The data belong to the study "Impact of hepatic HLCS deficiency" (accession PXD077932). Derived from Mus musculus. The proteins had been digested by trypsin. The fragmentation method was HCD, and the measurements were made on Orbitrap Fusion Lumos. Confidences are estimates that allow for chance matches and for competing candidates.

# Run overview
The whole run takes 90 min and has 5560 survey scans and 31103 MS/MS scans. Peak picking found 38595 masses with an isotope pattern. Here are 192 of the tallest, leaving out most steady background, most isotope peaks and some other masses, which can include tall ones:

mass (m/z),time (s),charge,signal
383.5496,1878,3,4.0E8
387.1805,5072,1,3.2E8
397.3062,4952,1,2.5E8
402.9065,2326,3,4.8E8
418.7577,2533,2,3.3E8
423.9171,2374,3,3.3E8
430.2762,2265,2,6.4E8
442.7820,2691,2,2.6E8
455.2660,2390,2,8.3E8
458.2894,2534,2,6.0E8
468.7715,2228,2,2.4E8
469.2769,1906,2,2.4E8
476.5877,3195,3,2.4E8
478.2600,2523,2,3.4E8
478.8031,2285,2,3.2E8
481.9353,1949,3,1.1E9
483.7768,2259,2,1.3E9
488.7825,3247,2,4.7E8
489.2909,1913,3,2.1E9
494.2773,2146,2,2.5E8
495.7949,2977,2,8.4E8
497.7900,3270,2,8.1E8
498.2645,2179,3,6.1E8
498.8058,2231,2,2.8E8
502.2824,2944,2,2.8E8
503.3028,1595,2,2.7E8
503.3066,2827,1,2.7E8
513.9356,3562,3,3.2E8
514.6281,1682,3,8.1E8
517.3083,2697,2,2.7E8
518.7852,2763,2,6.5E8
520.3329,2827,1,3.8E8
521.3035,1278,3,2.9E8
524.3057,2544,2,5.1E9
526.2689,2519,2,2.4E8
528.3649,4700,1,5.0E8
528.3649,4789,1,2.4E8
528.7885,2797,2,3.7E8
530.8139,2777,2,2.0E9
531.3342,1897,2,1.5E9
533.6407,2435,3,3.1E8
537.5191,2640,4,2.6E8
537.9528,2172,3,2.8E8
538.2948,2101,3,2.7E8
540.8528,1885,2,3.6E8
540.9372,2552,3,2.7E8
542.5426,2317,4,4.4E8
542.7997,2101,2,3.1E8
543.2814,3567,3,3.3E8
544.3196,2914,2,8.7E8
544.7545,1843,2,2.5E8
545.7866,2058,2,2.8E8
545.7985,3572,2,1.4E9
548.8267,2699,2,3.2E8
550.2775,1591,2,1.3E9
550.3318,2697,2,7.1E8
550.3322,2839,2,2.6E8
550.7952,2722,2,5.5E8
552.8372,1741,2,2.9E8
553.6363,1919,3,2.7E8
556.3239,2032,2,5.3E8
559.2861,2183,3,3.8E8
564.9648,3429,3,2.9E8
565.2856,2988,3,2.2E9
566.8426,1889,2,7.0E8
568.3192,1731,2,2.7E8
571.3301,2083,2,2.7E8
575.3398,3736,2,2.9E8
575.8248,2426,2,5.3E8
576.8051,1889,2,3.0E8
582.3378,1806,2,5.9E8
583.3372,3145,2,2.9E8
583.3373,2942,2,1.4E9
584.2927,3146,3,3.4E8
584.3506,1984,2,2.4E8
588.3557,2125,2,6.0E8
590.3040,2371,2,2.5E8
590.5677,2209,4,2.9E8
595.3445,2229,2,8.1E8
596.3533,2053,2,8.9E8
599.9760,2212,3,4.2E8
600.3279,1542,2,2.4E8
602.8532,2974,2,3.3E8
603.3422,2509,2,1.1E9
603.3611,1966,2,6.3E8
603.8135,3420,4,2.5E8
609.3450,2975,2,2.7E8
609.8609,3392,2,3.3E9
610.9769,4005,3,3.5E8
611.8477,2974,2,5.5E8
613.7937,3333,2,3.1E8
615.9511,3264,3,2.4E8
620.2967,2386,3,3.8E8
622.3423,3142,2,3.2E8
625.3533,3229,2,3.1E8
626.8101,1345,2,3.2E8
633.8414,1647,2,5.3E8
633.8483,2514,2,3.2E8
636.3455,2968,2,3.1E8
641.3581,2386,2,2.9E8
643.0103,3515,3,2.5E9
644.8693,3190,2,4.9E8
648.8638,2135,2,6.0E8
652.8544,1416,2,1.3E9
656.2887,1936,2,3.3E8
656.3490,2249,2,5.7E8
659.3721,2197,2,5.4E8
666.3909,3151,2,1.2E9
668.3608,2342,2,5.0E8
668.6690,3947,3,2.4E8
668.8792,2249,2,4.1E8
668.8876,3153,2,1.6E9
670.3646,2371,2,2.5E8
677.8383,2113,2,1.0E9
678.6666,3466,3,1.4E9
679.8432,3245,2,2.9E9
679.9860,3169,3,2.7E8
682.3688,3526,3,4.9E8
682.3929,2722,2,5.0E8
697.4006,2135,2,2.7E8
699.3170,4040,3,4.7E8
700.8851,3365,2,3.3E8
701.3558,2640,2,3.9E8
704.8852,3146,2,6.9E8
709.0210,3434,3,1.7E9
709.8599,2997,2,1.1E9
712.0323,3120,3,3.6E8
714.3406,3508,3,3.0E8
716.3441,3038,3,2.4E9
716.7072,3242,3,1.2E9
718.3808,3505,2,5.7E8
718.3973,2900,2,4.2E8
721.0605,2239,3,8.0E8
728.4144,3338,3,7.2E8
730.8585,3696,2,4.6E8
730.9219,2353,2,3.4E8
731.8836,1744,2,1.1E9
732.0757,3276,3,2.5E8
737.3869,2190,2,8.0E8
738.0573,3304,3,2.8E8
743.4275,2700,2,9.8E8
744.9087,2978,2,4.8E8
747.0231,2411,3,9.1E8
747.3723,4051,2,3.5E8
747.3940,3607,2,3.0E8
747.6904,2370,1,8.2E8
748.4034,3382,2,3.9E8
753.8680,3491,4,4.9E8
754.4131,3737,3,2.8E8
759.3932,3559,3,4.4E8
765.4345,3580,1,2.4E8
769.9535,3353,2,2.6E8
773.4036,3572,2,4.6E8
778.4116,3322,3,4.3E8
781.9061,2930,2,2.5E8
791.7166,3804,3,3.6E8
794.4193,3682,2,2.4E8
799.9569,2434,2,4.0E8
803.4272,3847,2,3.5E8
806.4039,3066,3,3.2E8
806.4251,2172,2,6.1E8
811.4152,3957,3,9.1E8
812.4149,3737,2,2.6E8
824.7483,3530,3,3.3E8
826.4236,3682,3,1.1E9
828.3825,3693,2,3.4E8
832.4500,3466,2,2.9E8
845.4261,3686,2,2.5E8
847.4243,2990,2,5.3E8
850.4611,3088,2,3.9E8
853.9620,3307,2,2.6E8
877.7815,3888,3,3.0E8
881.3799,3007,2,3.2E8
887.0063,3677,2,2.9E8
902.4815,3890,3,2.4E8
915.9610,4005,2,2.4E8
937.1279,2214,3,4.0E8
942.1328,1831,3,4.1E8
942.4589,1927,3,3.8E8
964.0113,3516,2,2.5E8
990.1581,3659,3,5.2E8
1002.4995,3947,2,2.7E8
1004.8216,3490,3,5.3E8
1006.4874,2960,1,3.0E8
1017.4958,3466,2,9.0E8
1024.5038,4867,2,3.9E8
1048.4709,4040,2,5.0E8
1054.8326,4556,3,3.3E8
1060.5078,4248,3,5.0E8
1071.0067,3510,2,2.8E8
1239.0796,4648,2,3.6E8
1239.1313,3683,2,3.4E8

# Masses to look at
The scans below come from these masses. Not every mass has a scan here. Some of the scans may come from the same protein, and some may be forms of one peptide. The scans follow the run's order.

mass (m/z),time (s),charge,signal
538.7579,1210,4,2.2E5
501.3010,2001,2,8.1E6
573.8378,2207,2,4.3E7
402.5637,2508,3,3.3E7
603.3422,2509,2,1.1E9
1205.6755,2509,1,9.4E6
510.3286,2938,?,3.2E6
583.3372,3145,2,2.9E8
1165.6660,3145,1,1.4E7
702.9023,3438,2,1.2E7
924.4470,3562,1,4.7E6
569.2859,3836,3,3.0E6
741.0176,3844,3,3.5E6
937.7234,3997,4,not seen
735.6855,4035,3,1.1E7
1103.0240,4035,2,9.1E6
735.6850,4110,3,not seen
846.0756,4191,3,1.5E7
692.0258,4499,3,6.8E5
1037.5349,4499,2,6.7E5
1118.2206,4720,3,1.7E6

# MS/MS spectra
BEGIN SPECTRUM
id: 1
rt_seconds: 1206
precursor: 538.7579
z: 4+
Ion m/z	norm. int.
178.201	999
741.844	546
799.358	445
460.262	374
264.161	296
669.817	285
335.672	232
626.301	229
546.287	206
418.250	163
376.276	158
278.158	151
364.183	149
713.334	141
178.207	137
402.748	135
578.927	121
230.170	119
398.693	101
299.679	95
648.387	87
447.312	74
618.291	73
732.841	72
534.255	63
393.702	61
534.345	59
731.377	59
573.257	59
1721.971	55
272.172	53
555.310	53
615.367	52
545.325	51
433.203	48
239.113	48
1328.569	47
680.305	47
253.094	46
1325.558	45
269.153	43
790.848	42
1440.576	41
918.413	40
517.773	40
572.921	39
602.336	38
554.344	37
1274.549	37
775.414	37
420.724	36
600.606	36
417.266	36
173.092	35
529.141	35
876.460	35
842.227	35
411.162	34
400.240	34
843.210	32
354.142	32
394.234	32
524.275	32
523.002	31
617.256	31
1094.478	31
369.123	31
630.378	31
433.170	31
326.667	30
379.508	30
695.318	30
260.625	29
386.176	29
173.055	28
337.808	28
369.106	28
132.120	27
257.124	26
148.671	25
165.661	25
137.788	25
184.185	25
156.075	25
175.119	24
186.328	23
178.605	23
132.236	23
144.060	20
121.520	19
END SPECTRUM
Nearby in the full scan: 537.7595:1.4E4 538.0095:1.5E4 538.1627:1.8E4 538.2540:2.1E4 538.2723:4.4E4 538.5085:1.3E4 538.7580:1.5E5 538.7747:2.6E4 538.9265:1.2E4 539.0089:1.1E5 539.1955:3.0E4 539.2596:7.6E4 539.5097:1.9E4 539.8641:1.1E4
Peptide matches: not identified

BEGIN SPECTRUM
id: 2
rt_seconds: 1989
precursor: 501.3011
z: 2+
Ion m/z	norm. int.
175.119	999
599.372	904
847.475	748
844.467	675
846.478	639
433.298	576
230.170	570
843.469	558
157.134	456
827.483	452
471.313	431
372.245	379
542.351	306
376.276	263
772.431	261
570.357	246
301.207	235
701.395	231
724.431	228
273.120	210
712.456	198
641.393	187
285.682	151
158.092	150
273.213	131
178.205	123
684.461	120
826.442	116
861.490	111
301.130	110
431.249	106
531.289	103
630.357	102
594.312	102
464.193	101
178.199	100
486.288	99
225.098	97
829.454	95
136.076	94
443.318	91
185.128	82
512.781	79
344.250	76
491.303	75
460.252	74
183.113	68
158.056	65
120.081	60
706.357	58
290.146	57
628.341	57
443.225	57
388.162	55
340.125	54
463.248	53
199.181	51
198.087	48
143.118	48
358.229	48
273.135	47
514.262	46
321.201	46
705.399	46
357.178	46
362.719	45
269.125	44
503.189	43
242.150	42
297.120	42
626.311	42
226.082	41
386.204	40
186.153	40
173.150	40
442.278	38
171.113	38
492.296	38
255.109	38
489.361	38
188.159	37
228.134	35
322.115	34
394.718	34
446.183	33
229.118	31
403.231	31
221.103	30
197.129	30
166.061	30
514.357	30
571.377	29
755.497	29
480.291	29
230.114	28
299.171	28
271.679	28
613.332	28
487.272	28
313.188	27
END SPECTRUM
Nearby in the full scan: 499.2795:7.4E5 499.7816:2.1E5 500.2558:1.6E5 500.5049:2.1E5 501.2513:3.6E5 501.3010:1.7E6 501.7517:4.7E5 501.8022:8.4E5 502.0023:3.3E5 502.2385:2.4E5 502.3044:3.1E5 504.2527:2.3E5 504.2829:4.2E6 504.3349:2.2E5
Peptide matches:
1) (tmt)-AAVAGLDR	near certain, 99%
From: Trifunctional purine biosynthetic protein adenosine-3 (Gart, Q64737)
Explained peaks: 175.119 -> y1; 290.146 -> y2; 403.231 -> y3; 460.252 -> y4; 531.289 -> y5; 630.357 -> y6; 701.395 -> y7; 301.207 -> b1; 372.245 -> b2; 471.313 -> b3; 542.351 -> b4; 599.372 -> b5; 712.456 -> b6; 827.483 -> b7; 158.092 -> y1-NH3; 273.120 -> y2-NH3; 386.204 -> y3-NH3; 443.225 -> y4-NH3; 514.262 -> y5-NH3; 613.332 -> y6-NH3; 273.213 -> a1; 344.250 -> a2; 443.318 -> a3; 514.357 -> a4; 571.377 -> a5; 684.461 -> a6; 492.296 -> prec-H2O++; 228.134 -> int VAG; 242.150 -> int AVA; 299.171 -> int AVAG; 357.178 -> int AGLD; 230.170 -> cleaved tag

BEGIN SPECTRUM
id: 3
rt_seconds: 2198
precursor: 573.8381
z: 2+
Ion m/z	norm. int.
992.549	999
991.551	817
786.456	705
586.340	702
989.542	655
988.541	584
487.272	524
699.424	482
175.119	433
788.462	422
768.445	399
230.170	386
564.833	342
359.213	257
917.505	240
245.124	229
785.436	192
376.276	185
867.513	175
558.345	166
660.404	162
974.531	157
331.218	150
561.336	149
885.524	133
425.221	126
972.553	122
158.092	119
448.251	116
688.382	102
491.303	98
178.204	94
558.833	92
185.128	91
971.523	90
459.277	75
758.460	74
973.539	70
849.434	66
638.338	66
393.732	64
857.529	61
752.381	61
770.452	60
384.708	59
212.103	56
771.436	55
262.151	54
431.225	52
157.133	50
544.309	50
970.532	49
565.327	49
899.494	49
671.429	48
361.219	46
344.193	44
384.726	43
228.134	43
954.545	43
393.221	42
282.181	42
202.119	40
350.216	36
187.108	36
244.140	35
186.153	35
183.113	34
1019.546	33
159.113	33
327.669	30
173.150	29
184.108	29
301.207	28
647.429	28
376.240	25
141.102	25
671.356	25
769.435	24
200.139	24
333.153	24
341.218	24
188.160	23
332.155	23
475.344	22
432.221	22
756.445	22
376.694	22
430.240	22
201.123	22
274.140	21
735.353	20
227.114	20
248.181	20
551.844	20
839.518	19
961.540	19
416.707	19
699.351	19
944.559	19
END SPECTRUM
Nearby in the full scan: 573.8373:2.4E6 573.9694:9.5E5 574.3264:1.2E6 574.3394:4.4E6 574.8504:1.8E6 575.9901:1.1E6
Peptide matches:
1) (tmt)-EQVLSVSR	near certain, 99%
From: Lysosome-associated membrane glycoprotein 2 (Lamp2, P17047)
Explained peaks: 175.119 -> y1; 262.151 -> y2; 361.219 -> y3; 448.251 -> y4; 561.336 -> y5; 660.404 -> y6; 788.462 -> y7; 359.213 -> b1; 487.272 -> b2; 586.340 -> b3; 699.424 -> b4; 786.456 -> b5; 885.524 -> b6; 972.553 -> b7; 158.092 -> y1-NH3; 244.140 -> y2-H2O; 245.124 -> y2-NH3; 344.193 -> y3-NH3; 430.240 -> y4-H2O; 431.225 -> y4-NH3; 544.309 -> y5-NH3; 770.452 -> y7-H2O; 771.436 -> y7-NH3; 768.445 -> b5-H2O; 769.435 -> b5-NH3; 867.513 -> b6-H2O; 954.545 -> b7-H2O; 331.218 -> a1; 459.277 -> a2; 558.345 -> a3; 671.429 -> a4; 758.460 -> a5; 857.529 -> a6; 944.559 -> a7; 564.833 -> prec-H2O++; 565.327 -> prec-NH3++; 159.113 -> int SV-CO; 183.113 -> int LS-H2O; 187.108 -> int SV; 200.139 -> int QV-CO; 201.123 -> int LS; 228.134 -> int QV; 274.140 -> int SVS; 341.218 -> int QVL; 230.170 -> cleaved tag

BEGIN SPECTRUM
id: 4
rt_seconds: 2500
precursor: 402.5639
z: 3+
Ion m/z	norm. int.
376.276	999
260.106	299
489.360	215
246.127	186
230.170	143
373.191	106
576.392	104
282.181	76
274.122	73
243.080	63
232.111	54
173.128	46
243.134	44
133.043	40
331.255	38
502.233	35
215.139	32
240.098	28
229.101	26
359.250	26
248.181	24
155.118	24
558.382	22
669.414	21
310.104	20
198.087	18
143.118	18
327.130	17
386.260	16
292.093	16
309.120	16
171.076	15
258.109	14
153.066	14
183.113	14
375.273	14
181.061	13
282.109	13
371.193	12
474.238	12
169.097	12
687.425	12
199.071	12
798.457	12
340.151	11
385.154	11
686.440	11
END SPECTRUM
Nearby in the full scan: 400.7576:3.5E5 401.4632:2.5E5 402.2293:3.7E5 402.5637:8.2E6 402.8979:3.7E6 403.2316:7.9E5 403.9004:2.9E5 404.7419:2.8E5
Peptide matches:
1) VC(cam)LEQSLK(tmt)	near certain, 99%
From: Estradiol 17 beta-dehydrogenase 5 (Akr1c6, P70694)
Explained peaks: 376.276 -> y1; 489.360 -> y2; 576.392 -> y3; 260.106 -> b2; 373.191 -> b3; 502.233 -> b4; 359.250 -> y1-NH3; 558.382 -> y3-H2O; 686.440 -> y4-H2O; 687.425 -> y4-NH3; 232.111 -> a2; 474.238 -> a4; 215.139 -> int LE-CO; 240.098 -> int EQ-H2O; 243.134 -> int LE; 246.127 -> int C(cam)L-CO; 258.109 -> int EQ; 274.122 -> int C(cam)L; 371.193 -> int LEQ; 133.043 -> immonium C(cam); 230.170 -> cleaved tag

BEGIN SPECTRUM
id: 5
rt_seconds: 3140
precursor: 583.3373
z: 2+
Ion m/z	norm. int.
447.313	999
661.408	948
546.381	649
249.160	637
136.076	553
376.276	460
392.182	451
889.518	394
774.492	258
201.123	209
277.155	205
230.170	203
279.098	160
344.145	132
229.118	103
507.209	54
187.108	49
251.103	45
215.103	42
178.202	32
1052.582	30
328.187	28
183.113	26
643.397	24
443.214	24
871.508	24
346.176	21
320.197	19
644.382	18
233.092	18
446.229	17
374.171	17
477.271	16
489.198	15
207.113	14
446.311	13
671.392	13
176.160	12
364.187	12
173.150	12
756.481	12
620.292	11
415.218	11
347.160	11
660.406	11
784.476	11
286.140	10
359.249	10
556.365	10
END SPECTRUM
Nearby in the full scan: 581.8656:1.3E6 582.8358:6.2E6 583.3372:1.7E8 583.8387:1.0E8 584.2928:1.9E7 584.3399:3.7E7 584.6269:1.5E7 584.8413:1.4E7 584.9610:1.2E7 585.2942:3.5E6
Peptide matches:
1) LYDIDVAK(tmt)	near certain, 99%
From: Large ribosomal subunit protein uL23 (Rpl23a, P62751)
Explained peaks: 376.276 -> y1; 447.313 -> y2; 546.381 -> y3; 661.408 -> y4; 774.492 -> y5; 889.518 -> y6; 1052.582 -> y7; 277.155 -> b2; 392.182 -> b3; 620.292 -> b5; 359.249 -> y1-NH3; 643.397 -> y4-H2O; 644.382 -> y4-NH3; 756.481 -> y5-H2O; 871.508 -> y6-H2O; 374.171 -> b3-H2O; 249.160 -> a2; 364.187 -> a3; 187.108 -> int DV-CO; 201.123 -> int DI-CO; 215.103 -> int DV; 229.118 -> int DI; 251.103 -> int YD-CO; 279.098 -> int YD; 286.140 -> int DVA; 328.187 -> int IDV; 344.145 -> int DID; 443.214 -> int DIDV; 507.209 -> int YDID; 136.076 -> immonium Y; 230.170 -> cleaved tag

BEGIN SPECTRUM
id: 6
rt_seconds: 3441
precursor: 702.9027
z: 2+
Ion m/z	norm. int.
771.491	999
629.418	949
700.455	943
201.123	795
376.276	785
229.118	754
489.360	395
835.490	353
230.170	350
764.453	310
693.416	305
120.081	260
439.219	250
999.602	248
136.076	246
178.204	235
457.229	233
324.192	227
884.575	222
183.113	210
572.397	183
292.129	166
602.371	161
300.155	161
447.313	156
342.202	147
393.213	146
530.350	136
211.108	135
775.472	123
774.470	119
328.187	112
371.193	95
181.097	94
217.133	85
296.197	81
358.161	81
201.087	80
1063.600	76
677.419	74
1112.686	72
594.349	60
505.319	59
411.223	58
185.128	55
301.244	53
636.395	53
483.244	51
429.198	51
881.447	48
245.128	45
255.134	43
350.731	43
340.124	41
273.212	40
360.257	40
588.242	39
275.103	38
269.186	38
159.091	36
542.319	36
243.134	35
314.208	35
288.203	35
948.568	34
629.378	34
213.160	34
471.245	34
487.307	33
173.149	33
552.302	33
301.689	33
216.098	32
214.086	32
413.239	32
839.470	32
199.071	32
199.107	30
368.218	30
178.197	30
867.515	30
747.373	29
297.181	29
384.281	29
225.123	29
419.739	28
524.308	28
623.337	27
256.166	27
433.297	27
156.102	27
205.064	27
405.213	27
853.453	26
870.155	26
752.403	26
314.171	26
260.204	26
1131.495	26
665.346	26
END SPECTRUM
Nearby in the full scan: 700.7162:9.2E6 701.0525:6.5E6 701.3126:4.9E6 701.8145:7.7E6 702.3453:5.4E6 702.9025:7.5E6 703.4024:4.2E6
Peptide matches:
1) EVLDIAAGM(ox)IK(tmt)	near certain, 99%
From: Methionine aminopeptidase 1 (Metap1, Q8BP48)
Explained peaks: 376.276 -> y1; 489.360 -> y2; 636.395 -> y3; 693.416 -> y4; 764.453 -> y5; 835.490 -> y6; 948.568 -> y7; 1063.600 -> y8; 229.118 -> b2; 342.202 -> b3; 457.229 -> b4; 572.397 -> y3-CH4SO; 629.418 -> y4-CH4SO; 700.455 -> y5-CH4SO; 771.491 -> y6-CH4SO; 884.575 -> y7-CH4SO; 999.602 -> y8-CH4SO; 1112.686 -> y9-CH4SO; 629.378 -> y10-H2O++; 211.108 -> b2-H2O; 324.192 -> b3-H2O; 439.219 -> b4-H2O; 552.302 -> b5-H2O; 623.337 -> b6-H2O; 201.123 -> a2; 314.208 -> a3; 256.166 -> int IAA; 300.155 -> int DIA; 328.187 -> int VLD; 371.193 -> int DIAA; 413.239 -> int LDIA; 230.170 -> cleaved tag

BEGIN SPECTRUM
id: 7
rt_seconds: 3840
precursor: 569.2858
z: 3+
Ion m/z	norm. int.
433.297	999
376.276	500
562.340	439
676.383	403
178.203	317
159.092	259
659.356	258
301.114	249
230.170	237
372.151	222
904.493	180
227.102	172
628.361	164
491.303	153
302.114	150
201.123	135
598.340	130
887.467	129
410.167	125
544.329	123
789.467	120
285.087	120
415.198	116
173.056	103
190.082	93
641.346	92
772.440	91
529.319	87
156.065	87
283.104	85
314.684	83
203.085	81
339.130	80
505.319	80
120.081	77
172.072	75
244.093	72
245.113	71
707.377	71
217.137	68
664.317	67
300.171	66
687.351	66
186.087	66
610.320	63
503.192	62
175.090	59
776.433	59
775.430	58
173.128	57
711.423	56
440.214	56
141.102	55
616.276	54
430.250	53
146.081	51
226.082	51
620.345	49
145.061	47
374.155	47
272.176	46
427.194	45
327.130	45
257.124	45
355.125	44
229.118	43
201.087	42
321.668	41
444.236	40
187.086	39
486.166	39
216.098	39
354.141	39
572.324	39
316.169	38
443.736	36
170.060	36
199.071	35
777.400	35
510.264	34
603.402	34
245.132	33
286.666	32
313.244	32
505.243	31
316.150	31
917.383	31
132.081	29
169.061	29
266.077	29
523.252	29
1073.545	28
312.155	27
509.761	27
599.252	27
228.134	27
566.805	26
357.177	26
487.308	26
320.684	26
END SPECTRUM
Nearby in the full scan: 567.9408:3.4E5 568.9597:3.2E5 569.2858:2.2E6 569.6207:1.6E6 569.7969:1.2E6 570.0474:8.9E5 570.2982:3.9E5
Peptide matches:
1) DGQAMLWDLNEGK(tmt)	near certain, 99%
From: Small ribosomal subunit protein RACK1 (Rack1, P68040)
Explained peaks: 376.276 -> y1; 433.297 -> y2; 562.340 -> y3; 676.383 -> y4; 789.467 -> y5; 904.493 -> y6; 173.056 -> b2; 301.114 -> b3; 372.151 -> b4; 503.192 -> b5; 616.276 -> b6; 917.383 -> b8; 544.329 -> y3-H2O; 659.356 -> y4-NH3; 772.440 -> y5-NH3; 887.467 -> y6-NH3; 444.236 -> y6-NH3++; 1073.545 -> y7-NH3; 283.104 -> b3-H2O; 354.141 -> b4-H2O; 355.125 -> b4-NH3; 486.166 -> b5-NH3; 599.252 -> b6-NH3; 145.061 -> a2; 175.090 -> int AM-CO; 186.087 -> int GQ; 201.123 -> int DL-CO; 203.085 -> int AM; 216.098 -> int NE-CO; 217.137 -> int ML-CO; 226.082 -> int NE-H2O; 228.134 -> int LN; 229.118 -> int DL; 244.093 -> int NE; 245.132 -> int ML; 257.124 -> int GQA; 272.176 -> int LW-CO; 300.171 -> int LW; 302.114 -> int WD; 316.169 -> int AML; 357.177 -> int LNE; 415.198 -> int LWD; 159.092 -> immonium W; 230.170 -> cleaved tag

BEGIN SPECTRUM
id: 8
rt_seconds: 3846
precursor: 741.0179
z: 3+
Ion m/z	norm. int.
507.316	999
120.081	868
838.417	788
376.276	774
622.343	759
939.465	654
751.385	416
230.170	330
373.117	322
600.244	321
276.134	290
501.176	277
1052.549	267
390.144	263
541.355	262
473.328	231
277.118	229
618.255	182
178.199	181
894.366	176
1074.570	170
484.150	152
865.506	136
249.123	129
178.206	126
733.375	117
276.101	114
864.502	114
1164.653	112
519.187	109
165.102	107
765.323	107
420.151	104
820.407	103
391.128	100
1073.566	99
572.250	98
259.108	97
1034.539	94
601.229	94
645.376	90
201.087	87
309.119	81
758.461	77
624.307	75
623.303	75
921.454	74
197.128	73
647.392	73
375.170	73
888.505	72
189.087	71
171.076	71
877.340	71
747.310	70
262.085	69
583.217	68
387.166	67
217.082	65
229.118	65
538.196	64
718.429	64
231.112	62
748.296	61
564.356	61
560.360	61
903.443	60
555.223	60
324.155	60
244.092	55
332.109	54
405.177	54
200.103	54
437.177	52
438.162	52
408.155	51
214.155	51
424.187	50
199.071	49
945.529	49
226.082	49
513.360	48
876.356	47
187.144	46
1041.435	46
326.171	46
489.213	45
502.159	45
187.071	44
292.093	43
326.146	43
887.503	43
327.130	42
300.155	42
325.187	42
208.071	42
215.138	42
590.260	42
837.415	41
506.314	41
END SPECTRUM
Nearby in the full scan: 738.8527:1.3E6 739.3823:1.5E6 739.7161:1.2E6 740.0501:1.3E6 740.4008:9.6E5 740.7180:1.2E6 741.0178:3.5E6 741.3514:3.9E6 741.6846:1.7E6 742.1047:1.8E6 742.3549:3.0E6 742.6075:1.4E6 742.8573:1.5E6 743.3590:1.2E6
Peptide matches:
1) ENM(ox)QVFEFQLTSEDMK(tmt)	near certain, 99%
From: Estradiol 17 beta-dehydrogenase 5 (Akr1c6, P70694)
Explained peaks: 376.276 -> y1; 507.316 -> y2; 622.343 -> y3; 751.385 -> y4; 838.417 -> y5; 939.465 -> y6; 1052.549 -> y7; 244.092 -> b2; 391.128 -> b3; 519.187 -> b4; 618.255 -> b5; 765.323 -> b6; 894.366 -> b7; 1041.435 -> b8; 733.375 -> y4-H2O; 820.407 -> y5-H2O; 921.454 -> y6-H2O; 1034.539 -> y7-H2O; 226.082 -> b2-H2O; 327.130 -> b3-CH4SO; 373.117 -> b3-H2O; 501.176 -> b4-H2O; 502.159 -> b4-NH3; 600.244 -> b5-H2O; 601.229 -> b5-NH3; 747.310 -> b6-H2O; 748.296 -> b6-NH3; 876.356 -> b7-H2O; 877.340 -> b7-NH3; 590.260 -> a5; 171.076 -> int TS-H2O; 187.144 -> int LT-CO; 189.087 -> int TS; 197.128 -> int LT-H2O; 199.071 -> int SE-H2O; 215.138 -> int LT; 217.082 -> int SE; 249.123 -> int FE-CO; 259.108 -> int FE-H2O; 262.085 -> int NM(ox); 276.101 -> int M(ox)Q; 276.134 -> int FQ; 277.118 -> int FE; 332.109 -> int SED; 375.170 -> int M(ox)QV; 387.166 -> int EFQ-H2O; 390.144 -> int NM(ox)Q; 405.177 -> int EFQ; 424.187 -> int FEF; 489.213 -> int NM(ox)QV; 120.081 -> immonium F; 230.170 -> cleaved tag

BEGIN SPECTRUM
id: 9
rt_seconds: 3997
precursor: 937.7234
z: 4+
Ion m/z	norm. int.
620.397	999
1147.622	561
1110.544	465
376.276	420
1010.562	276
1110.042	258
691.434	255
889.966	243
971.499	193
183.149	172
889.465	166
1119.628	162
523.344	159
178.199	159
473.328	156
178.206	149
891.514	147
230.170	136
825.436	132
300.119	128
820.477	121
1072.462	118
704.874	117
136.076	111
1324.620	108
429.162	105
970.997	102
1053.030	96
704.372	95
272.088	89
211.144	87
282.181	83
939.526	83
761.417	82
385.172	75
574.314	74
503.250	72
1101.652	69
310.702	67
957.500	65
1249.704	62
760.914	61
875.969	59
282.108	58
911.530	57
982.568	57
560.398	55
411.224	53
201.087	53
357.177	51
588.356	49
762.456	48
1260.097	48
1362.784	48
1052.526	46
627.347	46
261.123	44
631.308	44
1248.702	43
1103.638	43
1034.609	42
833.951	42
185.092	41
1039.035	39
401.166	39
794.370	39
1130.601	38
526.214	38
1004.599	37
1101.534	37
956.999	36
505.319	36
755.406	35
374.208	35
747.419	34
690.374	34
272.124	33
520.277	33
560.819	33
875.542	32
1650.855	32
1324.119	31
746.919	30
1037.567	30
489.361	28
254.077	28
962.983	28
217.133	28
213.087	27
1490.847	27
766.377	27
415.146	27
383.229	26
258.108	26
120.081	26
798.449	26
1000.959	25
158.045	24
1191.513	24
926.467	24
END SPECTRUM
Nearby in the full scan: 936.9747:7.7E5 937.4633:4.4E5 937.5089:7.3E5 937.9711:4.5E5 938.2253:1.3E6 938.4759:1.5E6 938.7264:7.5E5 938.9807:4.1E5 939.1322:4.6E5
Peptide matches:
1) RIEVEQALAHPYLEQYYDPSDEPIAEAPFK(tmt)	near certain, 99%
From: Mitogen-activated protein kinase 1 (Mapk1, P63085)
Explained peaks: 376.276 -> y1; 523.344 -> y2; 620.397 -> y3; 310.702 -> y3++; 691.434 -> y4; 820.477 -> y5; 891.514 -> y6; 1004.599 -> y7; 1101.652 -> y8; 627.347 -> b5; 755.406 -> b6; 939.526 -> b8; 1010.562 -> b9; 1147.622 -> b10; 574.314 -> b10++; 704.372 -> b12++; 760.914 -> b13++; 825.436 -> b14++; 889.465 -> b15++; 970.997 -> b16++; 1052.526 -> b17++; 1110.042 -> b18++; 1324.119 -> b22++; 1130.601 -> b10-NH3; 1101.534 -> b18-NH3++; 911.530 -> a8; 982.568 -> a9; 1119.628 -> a10; 183.149 -> int PI-CO; 185.092 -> int PS; 201.087 -> int AE; 211.144 -> int PI; 213.087 -> int DP; 258.108 -> int EQ; 261.123 -> int PY; 272.124 -> int AEA; 282.108 -> int DPS-H2O; 282.181 -> int PIA; 300.119 -> int DPS; 357.177 -> int VEQ; 374.208 -> int PYL; 411.224 -> int EPIA; 415.146 -> int DPSD; 429.162 -> int PSDE; 503.250 -> int PYLE; 526.214 -> int PSDEP; 631.308 -> int PYLEQ; 794.370 -> int PYLEQY; 120.081 -> immonium F; 136.076 -> immonium Y; 230.170 -> cleaved tag; 704.874 -> b12++ M+1; 761.417 -> b13++ M+1; 889.966 -> b15++ M+1; 971.499 -> b16++ M+1; 1053.030 -> b17++ M+1; 1110.544 -> b18++ M+1

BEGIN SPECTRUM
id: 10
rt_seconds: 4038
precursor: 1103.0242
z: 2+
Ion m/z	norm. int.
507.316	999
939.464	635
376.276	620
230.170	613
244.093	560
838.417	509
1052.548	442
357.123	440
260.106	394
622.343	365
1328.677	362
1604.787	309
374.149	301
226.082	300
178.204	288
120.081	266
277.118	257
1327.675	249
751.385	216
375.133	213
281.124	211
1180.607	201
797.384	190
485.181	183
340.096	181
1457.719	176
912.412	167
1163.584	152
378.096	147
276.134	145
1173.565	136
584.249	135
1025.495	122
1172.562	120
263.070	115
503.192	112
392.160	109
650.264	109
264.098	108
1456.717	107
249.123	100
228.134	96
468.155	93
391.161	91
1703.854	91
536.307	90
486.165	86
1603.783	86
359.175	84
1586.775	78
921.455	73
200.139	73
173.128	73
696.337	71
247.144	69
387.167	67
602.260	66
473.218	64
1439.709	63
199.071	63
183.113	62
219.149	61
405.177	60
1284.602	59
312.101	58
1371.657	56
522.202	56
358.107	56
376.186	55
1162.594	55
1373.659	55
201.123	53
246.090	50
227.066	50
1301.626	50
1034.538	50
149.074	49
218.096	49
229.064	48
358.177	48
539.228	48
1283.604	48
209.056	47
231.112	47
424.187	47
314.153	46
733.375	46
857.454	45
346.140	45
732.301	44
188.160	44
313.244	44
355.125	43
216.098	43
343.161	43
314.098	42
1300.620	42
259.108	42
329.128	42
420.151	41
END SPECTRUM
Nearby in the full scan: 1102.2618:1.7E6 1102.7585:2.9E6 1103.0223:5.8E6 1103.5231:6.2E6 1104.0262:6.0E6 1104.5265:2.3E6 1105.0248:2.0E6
Compared with scan 8, the neutral mass is about 16.00 Da lighter. The peaks in common include that scan's b2, y1, y2, y3, y4, y5, y6 and y7. Shifted by that mass: scan 8's b3 to 375.133, b4 to 503.192, b5 to 602.260.
Peptide matches:
1) ENMQVFEFQLTSEDMK(tmt)	near certain, 99%
From: Estradiol 17 beta-dehydrogenase 5 (Akr1c6, P70694)
Explained peaks: 376.276 -> y1; 507.316 -> y2; 622.343 -> y3; 751.385 -> y4; 838.417 -> y5; 939.464 -> y6; 1052.548 -> y7; 1180.607 -> y8; 1327.675 -> y9; 1456.717 -> y10; 1603.783 -> y11; 244.093 -> b2; 375.133 -> b3; 503.192 -> b4; 602.260 -> b5; 733.375 -> y4-H2O; 921.455 -> y6-H2O; 1034.538 -> y7-H2O; 1162.594 -> y8-H2O; 1163.584 -> y8-NH3; 226.082 -> b2-H2O; 227.066 -> b2-NH3; 357.123 -> b3-H2O; 358.107 -> b3-NH3; 485.181 -> b4-H2O; 486.165 -> b4-NH3; 584.249 -> b5-H2O; 732.301 -> b6-NH3; 216.098 -> a2; 200.139 -> int QV-CO; 218.096 -> int NM-CO; 219.149 -> int VF-CO; 228.134 -> int QV; 246.090 -> int NM; 247.144 -> int VF; 249.123 -> int FE-CO; 259.108 -> int FE-H2O; 260.106 -> int MQ; 276.134 -> int FQ; 277.118 -> int FE; 358.177 -> int VFE-H2O; 359.175 -> int MQV; 374.149 -> int NMQ; 376.186 -> int VFE; 387.167 -> int EFQ-H2O; 405.177 -> int EFQ; 424.187 -> int FEF; 473.218 -> int NMQV; 120.081 -> immonium F; 230.170 -> cleaved tag; 1328.677 -> y9 M+1; 1457.719 -> y10 M+1

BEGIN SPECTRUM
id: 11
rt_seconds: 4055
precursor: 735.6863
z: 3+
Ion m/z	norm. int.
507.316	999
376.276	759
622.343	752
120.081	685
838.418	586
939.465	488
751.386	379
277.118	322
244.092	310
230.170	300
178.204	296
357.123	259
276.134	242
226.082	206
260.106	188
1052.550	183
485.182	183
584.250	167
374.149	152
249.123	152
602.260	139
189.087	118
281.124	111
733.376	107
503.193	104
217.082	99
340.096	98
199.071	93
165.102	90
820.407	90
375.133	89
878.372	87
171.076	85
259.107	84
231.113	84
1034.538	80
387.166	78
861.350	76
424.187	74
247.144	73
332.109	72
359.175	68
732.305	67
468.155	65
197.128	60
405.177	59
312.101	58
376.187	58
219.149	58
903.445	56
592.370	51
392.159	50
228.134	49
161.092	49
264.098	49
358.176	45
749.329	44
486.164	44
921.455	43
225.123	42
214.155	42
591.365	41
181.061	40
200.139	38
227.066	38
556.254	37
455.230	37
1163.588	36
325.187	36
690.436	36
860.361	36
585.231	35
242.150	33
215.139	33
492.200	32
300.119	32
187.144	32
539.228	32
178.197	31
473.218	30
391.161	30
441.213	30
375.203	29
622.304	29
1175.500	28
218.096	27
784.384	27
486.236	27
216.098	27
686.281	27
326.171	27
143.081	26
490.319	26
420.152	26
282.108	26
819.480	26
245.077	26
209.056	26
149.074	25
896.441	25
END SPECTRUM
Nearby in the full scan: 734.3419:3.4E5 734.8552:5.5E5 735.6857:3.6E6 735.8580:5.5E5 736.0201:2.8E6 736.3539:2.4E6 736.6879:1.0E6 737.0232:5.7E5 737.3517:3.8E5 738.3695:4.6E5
The same neutral mass as scan 10, in a different charge state and at about the same time. Recurring here: scan 10's b5, y1, y2, y3, y4, y5, y6 and y7.
Peptide matches:
1) ENMQVFEFQLTSEDMK(tmt)	near certain, 99%
From: Estradiol 17 beta-dehydrogenase 5 (Akr1c6, P70694)
Explained peaks: 376.276 -> y1; 507.316 -> y2; 622.343 -> y3; 751.386 -> y4; 838.418 -> y5; 939.465 -> y6; 1052.550 -> y7; 244.092 -> b2; 375.133 -> b3; 503.193 -> b4; 602.260 -> b5; 749.329 -> b6; 878.372 -> b7; 733.376 -> y4-H2O; 820.407 -> y5-H2O; 921.455 -> y6-H2O; 1034.538 -> y7-H2O; 1163.588 -> y8-NH3; 226.082 -> b2-H2O; 227.066 -> b2-NH3; 357.123 -> b3-H2O; 485.182 -> b4-H2O; 486.164 -> b4-NH3; 584.250 -> b5-H2O; 585.231 -> b5-NH3; 732.305 -> b6-NH3; 860.361 -> b7-H2O; 861.350 -> b7-NH3; 216.098 -> a2; 161.092 -> int TS-CO; 171.076 -> int TS-H2O; 187.144 -> int LT-CO; 189.087 -> int TS; 197.128 -> int LT-H2O; 199.071 -> int SE-H2O; 200.139 -> int QV-CO; 214.155 -> int QL-CO; 215.139 -> int LT; 217.082 -> int SE; 219.149 -> int VF-CO; 228.134 -> int QV; 242.150 -> int QL; 245.077 -> int ED; 247.144 -> int VF; 249.123 -> int FE-CO; 259.107 -> int FE-H2O; 260.106 -> int MQ; 276.134 -> int FQ; 277.118 -> int FE; 332.109 -> int SED; 358.176 -> int VFE-H2O; 359.175 -> int MQV; 374.149 -> int NMQ; 375.203 -> int QVF; 376.187 -> int VFE; 387.166 -> int EFQ-H2O; 405.177 -> int EFQ; 424.187 -> int FEF; 473.218 -> int NMQV; 120.081 -> immonium F; 230.170 -> cleaved tag

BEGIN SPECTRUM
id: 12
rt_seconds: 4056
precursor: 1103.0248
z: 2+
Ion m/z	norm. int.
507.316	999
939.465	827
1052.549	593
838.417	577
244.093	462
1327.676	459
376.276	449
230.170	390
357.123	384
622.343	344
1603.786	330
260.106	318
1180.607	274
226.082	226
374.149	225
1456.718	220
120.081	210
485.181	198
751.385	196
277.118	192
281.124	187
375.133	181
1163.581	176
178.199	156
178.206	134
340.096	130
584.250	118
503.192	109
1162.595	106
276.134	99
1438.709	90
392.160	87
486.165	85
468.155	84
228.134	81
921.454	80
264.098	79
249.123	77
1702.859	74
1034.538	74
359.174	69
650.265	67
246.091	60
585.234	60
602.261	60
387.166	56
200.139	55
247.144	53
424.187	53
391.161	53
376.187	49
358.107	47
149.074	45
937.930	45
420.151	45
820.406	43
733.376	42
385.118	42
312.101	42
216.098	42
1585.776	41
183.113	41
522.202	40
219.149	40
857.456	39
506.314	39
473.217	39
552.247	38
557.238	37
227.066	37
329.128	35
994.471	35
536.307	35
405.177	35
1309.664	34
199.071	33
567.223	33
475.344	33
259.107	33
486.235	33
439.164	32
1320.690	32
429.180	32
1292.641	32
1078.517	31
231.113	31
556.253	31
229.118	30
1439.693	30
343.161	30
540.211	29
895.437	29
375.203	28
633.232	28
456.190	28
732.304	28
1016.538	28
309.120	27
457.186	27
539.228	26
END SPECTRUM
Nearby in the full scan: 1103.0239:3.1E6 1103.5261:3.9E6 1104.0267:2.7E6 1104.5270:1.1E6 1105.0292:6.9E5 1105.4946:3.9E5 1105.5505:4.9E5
Same precursor as scan 10 and at about the same time. The peaks in common include scan 10's y4, y5, y6, y7, y8, y9, y10 and y11.
Peptide matches:
1) ENMQVFEFQLTSEDMK(tmt)	near certain, 99%
From: Estradiol 17 beta-dehydrogenase 5 (Akr1c6, P70694)
Explained peaks: 376.276 -> y1; 507.316 -> y2; 622.343 -> y3; 751.385 -> y4; 838.417 -> y5; 939.465 -> y6; 1052.549 -> y7; 1180.607 -> y8; 1327.676 -> y9; 1456.718 -> y10; 1603.786 -> y11; 1702.859 -> y12; 244.093 -> b2; 375.133 -> b3; 503.192 -> b4; 602.261 -> b5; 733.376 -> y4-H2O; 820.406 -> y5-H2O; 921.454 -> y6-H2O; 1034.538 -> y7-H2O; 1162.595 -> y8-H2O; 1163.581 -> y8-NH3; 1309.664 -> y9-H2O; 1438.709 -> y10-H2O; 1439.693 -> y10-NH3; 1585.776 -> y11-H2O; 226.082 -> b2-H2O; 227.066 -> b2-NH3; 357.123 -> b3-H2O; 358.107 -> b3-NH3; 485.181 -> b4-H2O; 486.165 -> b4-NH3; 584.250 -> b5-H2O; 585.234 -> b5-NH3; 732.304 -> b6-NH3; 216.098 -> a2; 200.139 -> int QV-CO; 219.149 -> int VF-CO; 228.134 -> int QV; 246.091 -> int NM; 247.144 -> int VF; 249.123 -> int FE-CO; 259.107 -> int FE-H2O; 260.106 -> int MQ; 276.134 -> int FQ; 277.118 -> int FE; 359.174 -> int MQV; 374.149 -> int NMQ; 375.203 -> int QVF; 376.187 -> int VFE; 387.166 -> int EFQ-H2O; 405.177 -> int EFQ; 424.187 -> int FEF; 473.217 -> int NMQV; 552.247 -> int FEFQ; 120.081 -> immonium F; 230.170 -> cleaved tag

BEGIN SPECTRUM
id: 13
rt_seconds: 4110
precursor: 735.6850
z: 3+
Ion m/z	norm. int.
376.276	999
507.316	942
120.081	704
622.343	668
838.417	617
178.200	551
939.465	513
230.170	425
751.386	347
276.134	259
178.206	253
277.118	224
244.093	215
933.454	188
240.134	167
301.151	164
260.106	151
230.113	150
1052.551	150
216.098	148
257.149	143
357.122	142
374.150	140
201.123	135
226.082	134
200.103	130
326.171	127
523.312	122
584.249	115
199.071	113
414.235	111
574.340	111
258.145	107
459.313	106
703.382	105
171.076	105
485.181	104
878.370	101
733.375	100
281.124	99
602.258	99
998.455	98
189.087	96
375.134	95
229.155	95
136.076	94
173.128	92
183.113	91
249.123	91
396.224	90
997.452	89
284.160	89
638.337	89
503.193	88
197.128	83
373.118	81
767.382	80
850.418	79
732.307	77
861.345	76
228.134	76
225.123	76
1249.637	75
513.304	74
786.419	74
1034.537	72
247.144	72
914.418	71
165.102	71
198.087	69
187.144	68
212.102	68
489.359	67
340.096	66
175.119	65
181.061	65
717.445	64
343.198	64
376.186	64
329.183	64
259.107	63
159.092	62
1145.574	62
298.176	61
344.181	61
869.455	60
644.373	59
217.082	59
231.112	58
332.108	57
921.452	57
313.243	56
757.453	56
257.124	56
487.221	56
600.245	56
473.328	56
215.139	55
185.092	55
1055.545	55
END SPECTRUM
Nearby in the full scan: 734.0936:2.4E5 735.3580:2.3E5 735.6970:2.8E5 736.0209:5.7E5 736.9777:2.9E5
Same neutral mass as scan 10, in a different charge state. The peaks in common include that scan's b5, y1, y2, y3, y4, y5, y6 and y7.
Peptide matches:
1) ENMQVFEFQLTSEDMK(tmt)	near certain, 99%
From: Estradiol 17 beta-dehydrogenase 5 (Akr1c6, P70694)
Explained peaks: 376.276 -> y1; 507.316 -> y2; 622.343 -> y3; 751.386 -> y4; 838.417 -> y5; 939.465 -> y6; 1052.551 -> y7; 244.093 -> b2; 375.134 -> b3; 503.193 -> b4; 602.258 -> b5; 878.370 -> b7; 733.375 -> y4-H2O; 921.452 -> y6-H2O; 1034.537 -> y7-H2O; 226.082 -> b2-H2O; 357.122 -> b3-H2O; 485.181 -> b4-H2O; 584.249 -> b5-H2O; 732.307 -> b6-NH3; 861.345 -> b7-NH3; 216.098 -> a2; 171.076 -> int TS-H2O; 187.144 -> int LT-CO; 189.087 -> int TS; 197.128 -> int LT-H2O; 199.071 -> int SE-H2O; 215.139 -> int LT; 217.082 -> int SE; 228.134 -> int QV; 247.144 -> int VF; 249.123 -> int FE-CO; 259.107 -> int FE-H2O; 260.106 -> int MQ; 276.134 -> int FQ; 277.118 -> int FE; 332.108 -> int SED; 343.198 -> int QLT; 374.150 -> int NMQ; 376.186 -> int VFE; 120.081 -> immonium F; 230.170 -> cleaved tag

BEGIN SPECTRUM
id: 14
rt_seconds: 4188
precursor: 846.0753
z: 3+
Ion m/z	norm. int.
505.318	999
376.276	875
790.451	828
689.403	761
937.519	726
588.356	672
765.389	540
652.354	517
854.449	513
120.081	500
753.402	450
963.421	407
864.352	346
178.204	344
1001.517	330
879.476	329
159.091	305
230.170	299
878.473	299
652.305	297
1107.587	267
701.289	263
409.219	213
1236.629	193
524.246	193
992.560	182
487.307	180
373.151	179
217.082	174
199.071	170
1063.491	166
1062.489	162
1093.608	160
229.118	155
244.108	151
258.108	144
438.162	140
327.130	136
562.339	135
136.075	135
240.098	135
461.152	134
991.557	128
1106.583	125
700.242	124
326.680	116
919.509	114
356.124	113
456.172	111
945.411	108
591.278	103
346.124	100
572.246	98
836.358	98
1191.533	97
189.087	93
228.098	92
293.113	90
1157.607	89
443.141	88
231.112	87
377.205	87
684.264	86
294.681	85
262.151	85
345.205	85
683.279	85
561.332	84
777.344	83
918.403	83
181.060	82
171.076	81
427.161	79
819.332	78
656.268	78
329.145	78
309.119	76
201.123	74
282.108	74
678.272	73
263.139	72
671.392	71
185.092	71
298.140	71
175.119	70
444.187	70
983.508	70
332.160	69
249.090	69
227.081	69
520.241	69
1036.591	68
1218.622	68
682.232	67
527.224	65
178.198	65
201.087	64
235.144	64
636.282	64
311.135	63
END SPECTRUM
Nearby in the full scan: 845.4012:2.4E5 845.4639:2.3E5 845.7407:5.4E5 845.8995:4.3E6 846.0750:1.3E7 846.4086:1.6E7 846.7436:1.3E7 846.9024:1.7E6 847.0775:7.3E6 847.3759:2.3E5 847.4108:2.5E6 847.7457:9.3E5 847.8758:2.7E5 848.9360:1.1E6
Peptide matches: unassigned

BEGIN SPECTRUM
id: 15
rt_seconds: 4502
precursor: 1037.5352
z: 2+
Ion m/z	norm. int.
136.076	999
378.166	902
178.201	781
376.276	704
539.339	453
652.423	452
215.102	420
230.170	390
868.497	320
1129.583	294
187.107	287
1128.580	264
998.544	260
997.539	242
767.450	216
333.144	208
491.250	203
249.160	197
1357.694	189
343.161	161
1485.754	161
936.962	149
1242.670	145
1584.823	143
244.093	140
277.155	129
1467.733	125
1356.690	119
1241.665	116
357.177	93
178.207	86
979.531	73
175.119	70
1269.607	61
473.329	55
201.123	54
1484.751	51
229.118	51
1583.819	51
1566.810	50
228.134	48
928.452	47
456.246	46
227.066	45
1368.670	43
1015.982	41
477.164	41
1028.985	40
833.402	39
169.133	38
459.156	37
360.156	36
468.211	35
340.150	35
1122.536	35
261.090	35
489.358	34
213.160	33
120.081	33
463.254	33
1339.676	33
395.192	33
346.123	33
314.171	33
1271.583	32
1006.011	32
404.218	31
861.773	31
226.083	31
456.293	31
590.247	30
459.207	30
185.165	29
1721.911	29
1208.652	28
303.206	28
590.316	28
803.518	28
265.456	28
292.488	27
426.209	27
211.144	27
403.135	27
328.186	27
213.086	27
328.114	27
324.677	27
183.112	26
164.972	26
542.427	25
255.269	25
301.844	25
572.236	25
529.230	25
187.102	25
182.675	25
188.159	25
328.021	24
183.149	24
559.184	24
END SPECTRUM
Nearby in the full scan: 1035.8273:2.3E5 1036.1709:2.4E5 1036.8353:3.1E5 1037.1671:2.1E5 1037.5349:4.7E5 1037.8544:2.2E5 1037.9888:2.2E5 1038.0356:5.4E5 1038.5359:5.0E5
Peptide matches:
1) DVYIVQDLMETDLYK(tmt)	near certain, 99%
From: Mitogen-activated protein kinase 1 (Mapk1, P63085) (or a close relative)
Explained peaks: 376.276 -> y1; 539.339 -> y2; 652.423 -> y3; 767.450 -> y4; 868.497 -> y5; 997.539 -> y6; 1128.580 -> y7; 1241.665 -> y8; 1356.690 -> y9; 1484.751 -> y10; 1583.819 -> y11; 215.102 -> b2; 378.166 -> b3; 491.250 -> b4; 590.316 -> b5; 833.402 -> b7; 979.531 -> y6-H2O; 1339.676 -> y9-NH3; 1467.733 -> y10-NH3; 360.156 -> b3-H2O; 187.107 -> a2; 463.254 -> a4; 185.165 -> int IV-CO; 201.123 -> int DL-CO; 213.160 -> int IV; 228.134 -> int VQ; 229.118 -> int DL; 244.093 -> int QD; 249.160 -> int YI-CO; 261.090 -> int ME; 277.155 -> int YI; 328.114 -> int ETD-H2O; 343.161 -> int VQD; 346.123 -> int ETD; 357.177 -> int QDL; 456.246 -> int IVQD; 459.207 -> int ETDL; 477.164 -> int METD; 136.076 -> immonium Y; 230.170 -> cleaved tag; 998.544 -> y6 M+1; 1129.583 -> y7 M+1; 1242.670 -> y8 M+1; 1357.694 -> y9 M+1

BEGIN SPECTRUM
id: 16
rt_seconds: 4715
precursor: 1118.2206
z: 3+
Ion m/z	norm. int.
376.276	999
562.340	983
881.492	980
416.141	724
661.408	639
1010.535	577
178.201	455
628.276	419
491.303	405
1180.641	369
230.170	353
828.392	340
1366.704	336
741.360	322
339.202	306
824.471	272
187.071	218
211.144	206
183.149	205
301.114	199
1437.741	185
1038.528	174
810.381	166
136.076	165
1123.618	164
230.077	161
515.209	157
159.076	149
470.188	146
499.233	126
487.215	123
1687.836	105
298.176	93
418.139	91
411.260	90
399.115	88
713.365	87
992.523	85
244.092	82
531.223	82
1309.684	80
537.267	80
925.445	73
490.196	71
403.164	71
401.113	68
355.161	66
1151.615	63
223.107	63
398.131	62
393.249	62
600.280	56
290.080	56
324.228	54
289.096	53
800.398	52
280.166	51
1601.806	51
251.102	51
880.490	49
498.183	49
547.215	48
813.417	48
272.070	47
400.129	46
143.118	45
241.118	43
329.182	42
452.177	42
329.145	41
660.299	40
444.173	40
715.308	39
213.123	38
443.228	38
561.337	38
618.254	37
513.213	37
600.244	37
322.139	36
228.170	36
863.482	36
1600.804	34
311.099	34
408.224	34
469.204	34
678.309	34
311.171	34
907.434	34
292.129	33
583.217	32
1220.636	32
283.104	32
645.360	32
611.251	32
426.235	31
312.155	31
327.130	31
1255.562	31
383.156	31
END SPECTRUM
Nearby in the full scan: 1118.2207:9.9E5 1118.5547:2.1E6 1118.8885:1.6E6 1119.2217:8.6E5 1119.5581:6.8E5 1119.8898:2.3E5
Peptide matches:
1) DANDVPIQC(cam)EISPLISYAGEGLEGYVADK(tmt)	near certain, 99%
From: UDP-N-acetylhexosamine pyrophosphorylase (Uap1, Q91YN5)
Explained peaks: 376.276 -> y1; 491.303 -> y2; 562.340 -> y3; 661.408 -> y4; 824.471 -> y5; 881.492 -> y6; 1010.535 -> y7; 1123.618 -> y8; 1180.641 -> y9; 1309.684 -> y10; 1366.704 -> y11; 1437.741 -> y12; 1600.804 -> y13; 1687.836 -> y14; 187.071 -> b2; 301.114 -> b3; 416.141 -> b4; 515.209 -> b5; 1255.562 -> b11; 863.482 -> y6-H2O; 992.523 -> y7-H2O; 283.104 -> b3-H2O; 398.131 -> b4-H2O; 399.115 -> b4-NH3; 498.183 -> b5-NH3; 159.076 -> a2; 487.215 -> a5; 183.149 -> int PI-CO; 211.144 -> int PI; 223.107 -> int SY-CO; 230.077 -> int ND; 244.092 -> int GEG; 251.102 -> int SY; 272.070 -> int C(cam)E-H2O; 280.166 -> int ISP-H2O; 289.096 -> int QC(cam); 290.080 -> int C(cam)E; 292.129 -> int YAG; 298.176 -> int ISP; 312.155 -> int DVP; 322.139 -> int SYA; 324.228 -> int PLI; 329.145 -> int NDV; 339.202 -> int PIQ; 400.129 -> int QC(cam)E-H2O; 403.164 -> int C(cam)EI; 411.260 -> int ISPL; 418.139 -> int QC(cam)E; 490.196 -> int C(cam)EIS; 499.233 -> int PIQC(cam); 531.223 -> int IQC(cam)E; 628.276 -> int PIQC(cam)E; 645.360 -> int PLISYA; 741.360 -> int PIQC(cam)EI; 136.076 -> immonium Y; 230.170 -> cleaved tag; 1601.806 -> y13 M+1

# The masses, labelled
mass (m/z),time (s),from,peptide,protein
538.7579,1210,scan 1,unlabelled,-
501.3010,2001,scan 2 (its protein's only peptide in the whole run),(tmt)-AAVAGLDR,Gart (rests on one peptide)
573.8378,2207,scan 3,(tmt)-EQVLSVSR,Lamp2
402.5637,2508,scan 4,VC(cam)LEQSLK(tmt),Akr1c6
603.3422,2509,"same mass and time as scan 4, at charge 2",VC(cam)LEQSLK(tmt),Akr1c6
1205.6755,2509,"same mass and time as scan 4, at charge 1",VC(cam)LEQSLK(tmt),Akr1c6
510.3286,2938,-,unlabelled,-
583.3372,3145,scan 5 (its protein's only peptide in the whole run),LYDIDVAK(tmt),Rpl23a (rests on one peptide)
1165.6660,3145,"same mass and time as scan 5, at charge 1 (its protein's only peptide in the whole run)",LYDIDVAK(tmt),Rpl23a (rests on one peptide)
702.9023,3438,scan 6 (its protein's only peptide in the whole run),EVLDIAAGM(ox)IK(tmt),Metap1 (rests on one peptide)
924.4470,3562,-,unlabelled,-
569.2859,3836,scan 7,DGQAMLWDLNEGK(tmt),Rack1
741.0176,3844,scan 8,ENM(ox)QVFEFQLTSEDMK(tmt),Akr1c6
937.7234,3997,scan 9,RIEVEQALAHPYLEQYYDPSDEPIAEAPFK(tmt),Mapk1
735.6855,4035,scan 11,ENMQVFEFQLTSEDMK(tmt),Akr1c6
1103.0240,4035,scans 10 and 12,ENMQVFEFQLTSEDMK(tmt),Akr1c6
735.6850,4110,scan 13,ENMQVFEFQLTSEDMK(tmt),Akr1c6
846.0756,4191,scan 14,unlabelled,-
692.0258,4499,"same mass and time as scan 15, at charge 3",DVYIVQDLMETDLYK(tmt),Mapk1 (or a close relative)
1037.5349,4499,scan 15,DVYIVQDLMETDLYK(tmt),Mapk1 (or a close relative)
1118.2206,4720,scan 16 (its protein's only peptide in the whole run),DANDVPIQC(cam)EISPLISYAGEGLEGYVADK(tmt),Uap1 (rests on one peptide)

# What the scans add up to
- Scans 4, 8, 10, 11, 12 and 13: 2 peptides of Estradiol 17 beta-dehydrogenase 5 (Akr1c6, P70694). These scans cover residues 97-104 and 279-294 of its 323 residues.
- Scans 9 and 15: 2 peptides of Mitogen-activated protein kinase 1 (Mapk1, P63085). These scans cover residues 98-112 and 299-328 of its 358 residues. 1 of the peptides could also come from a close relative.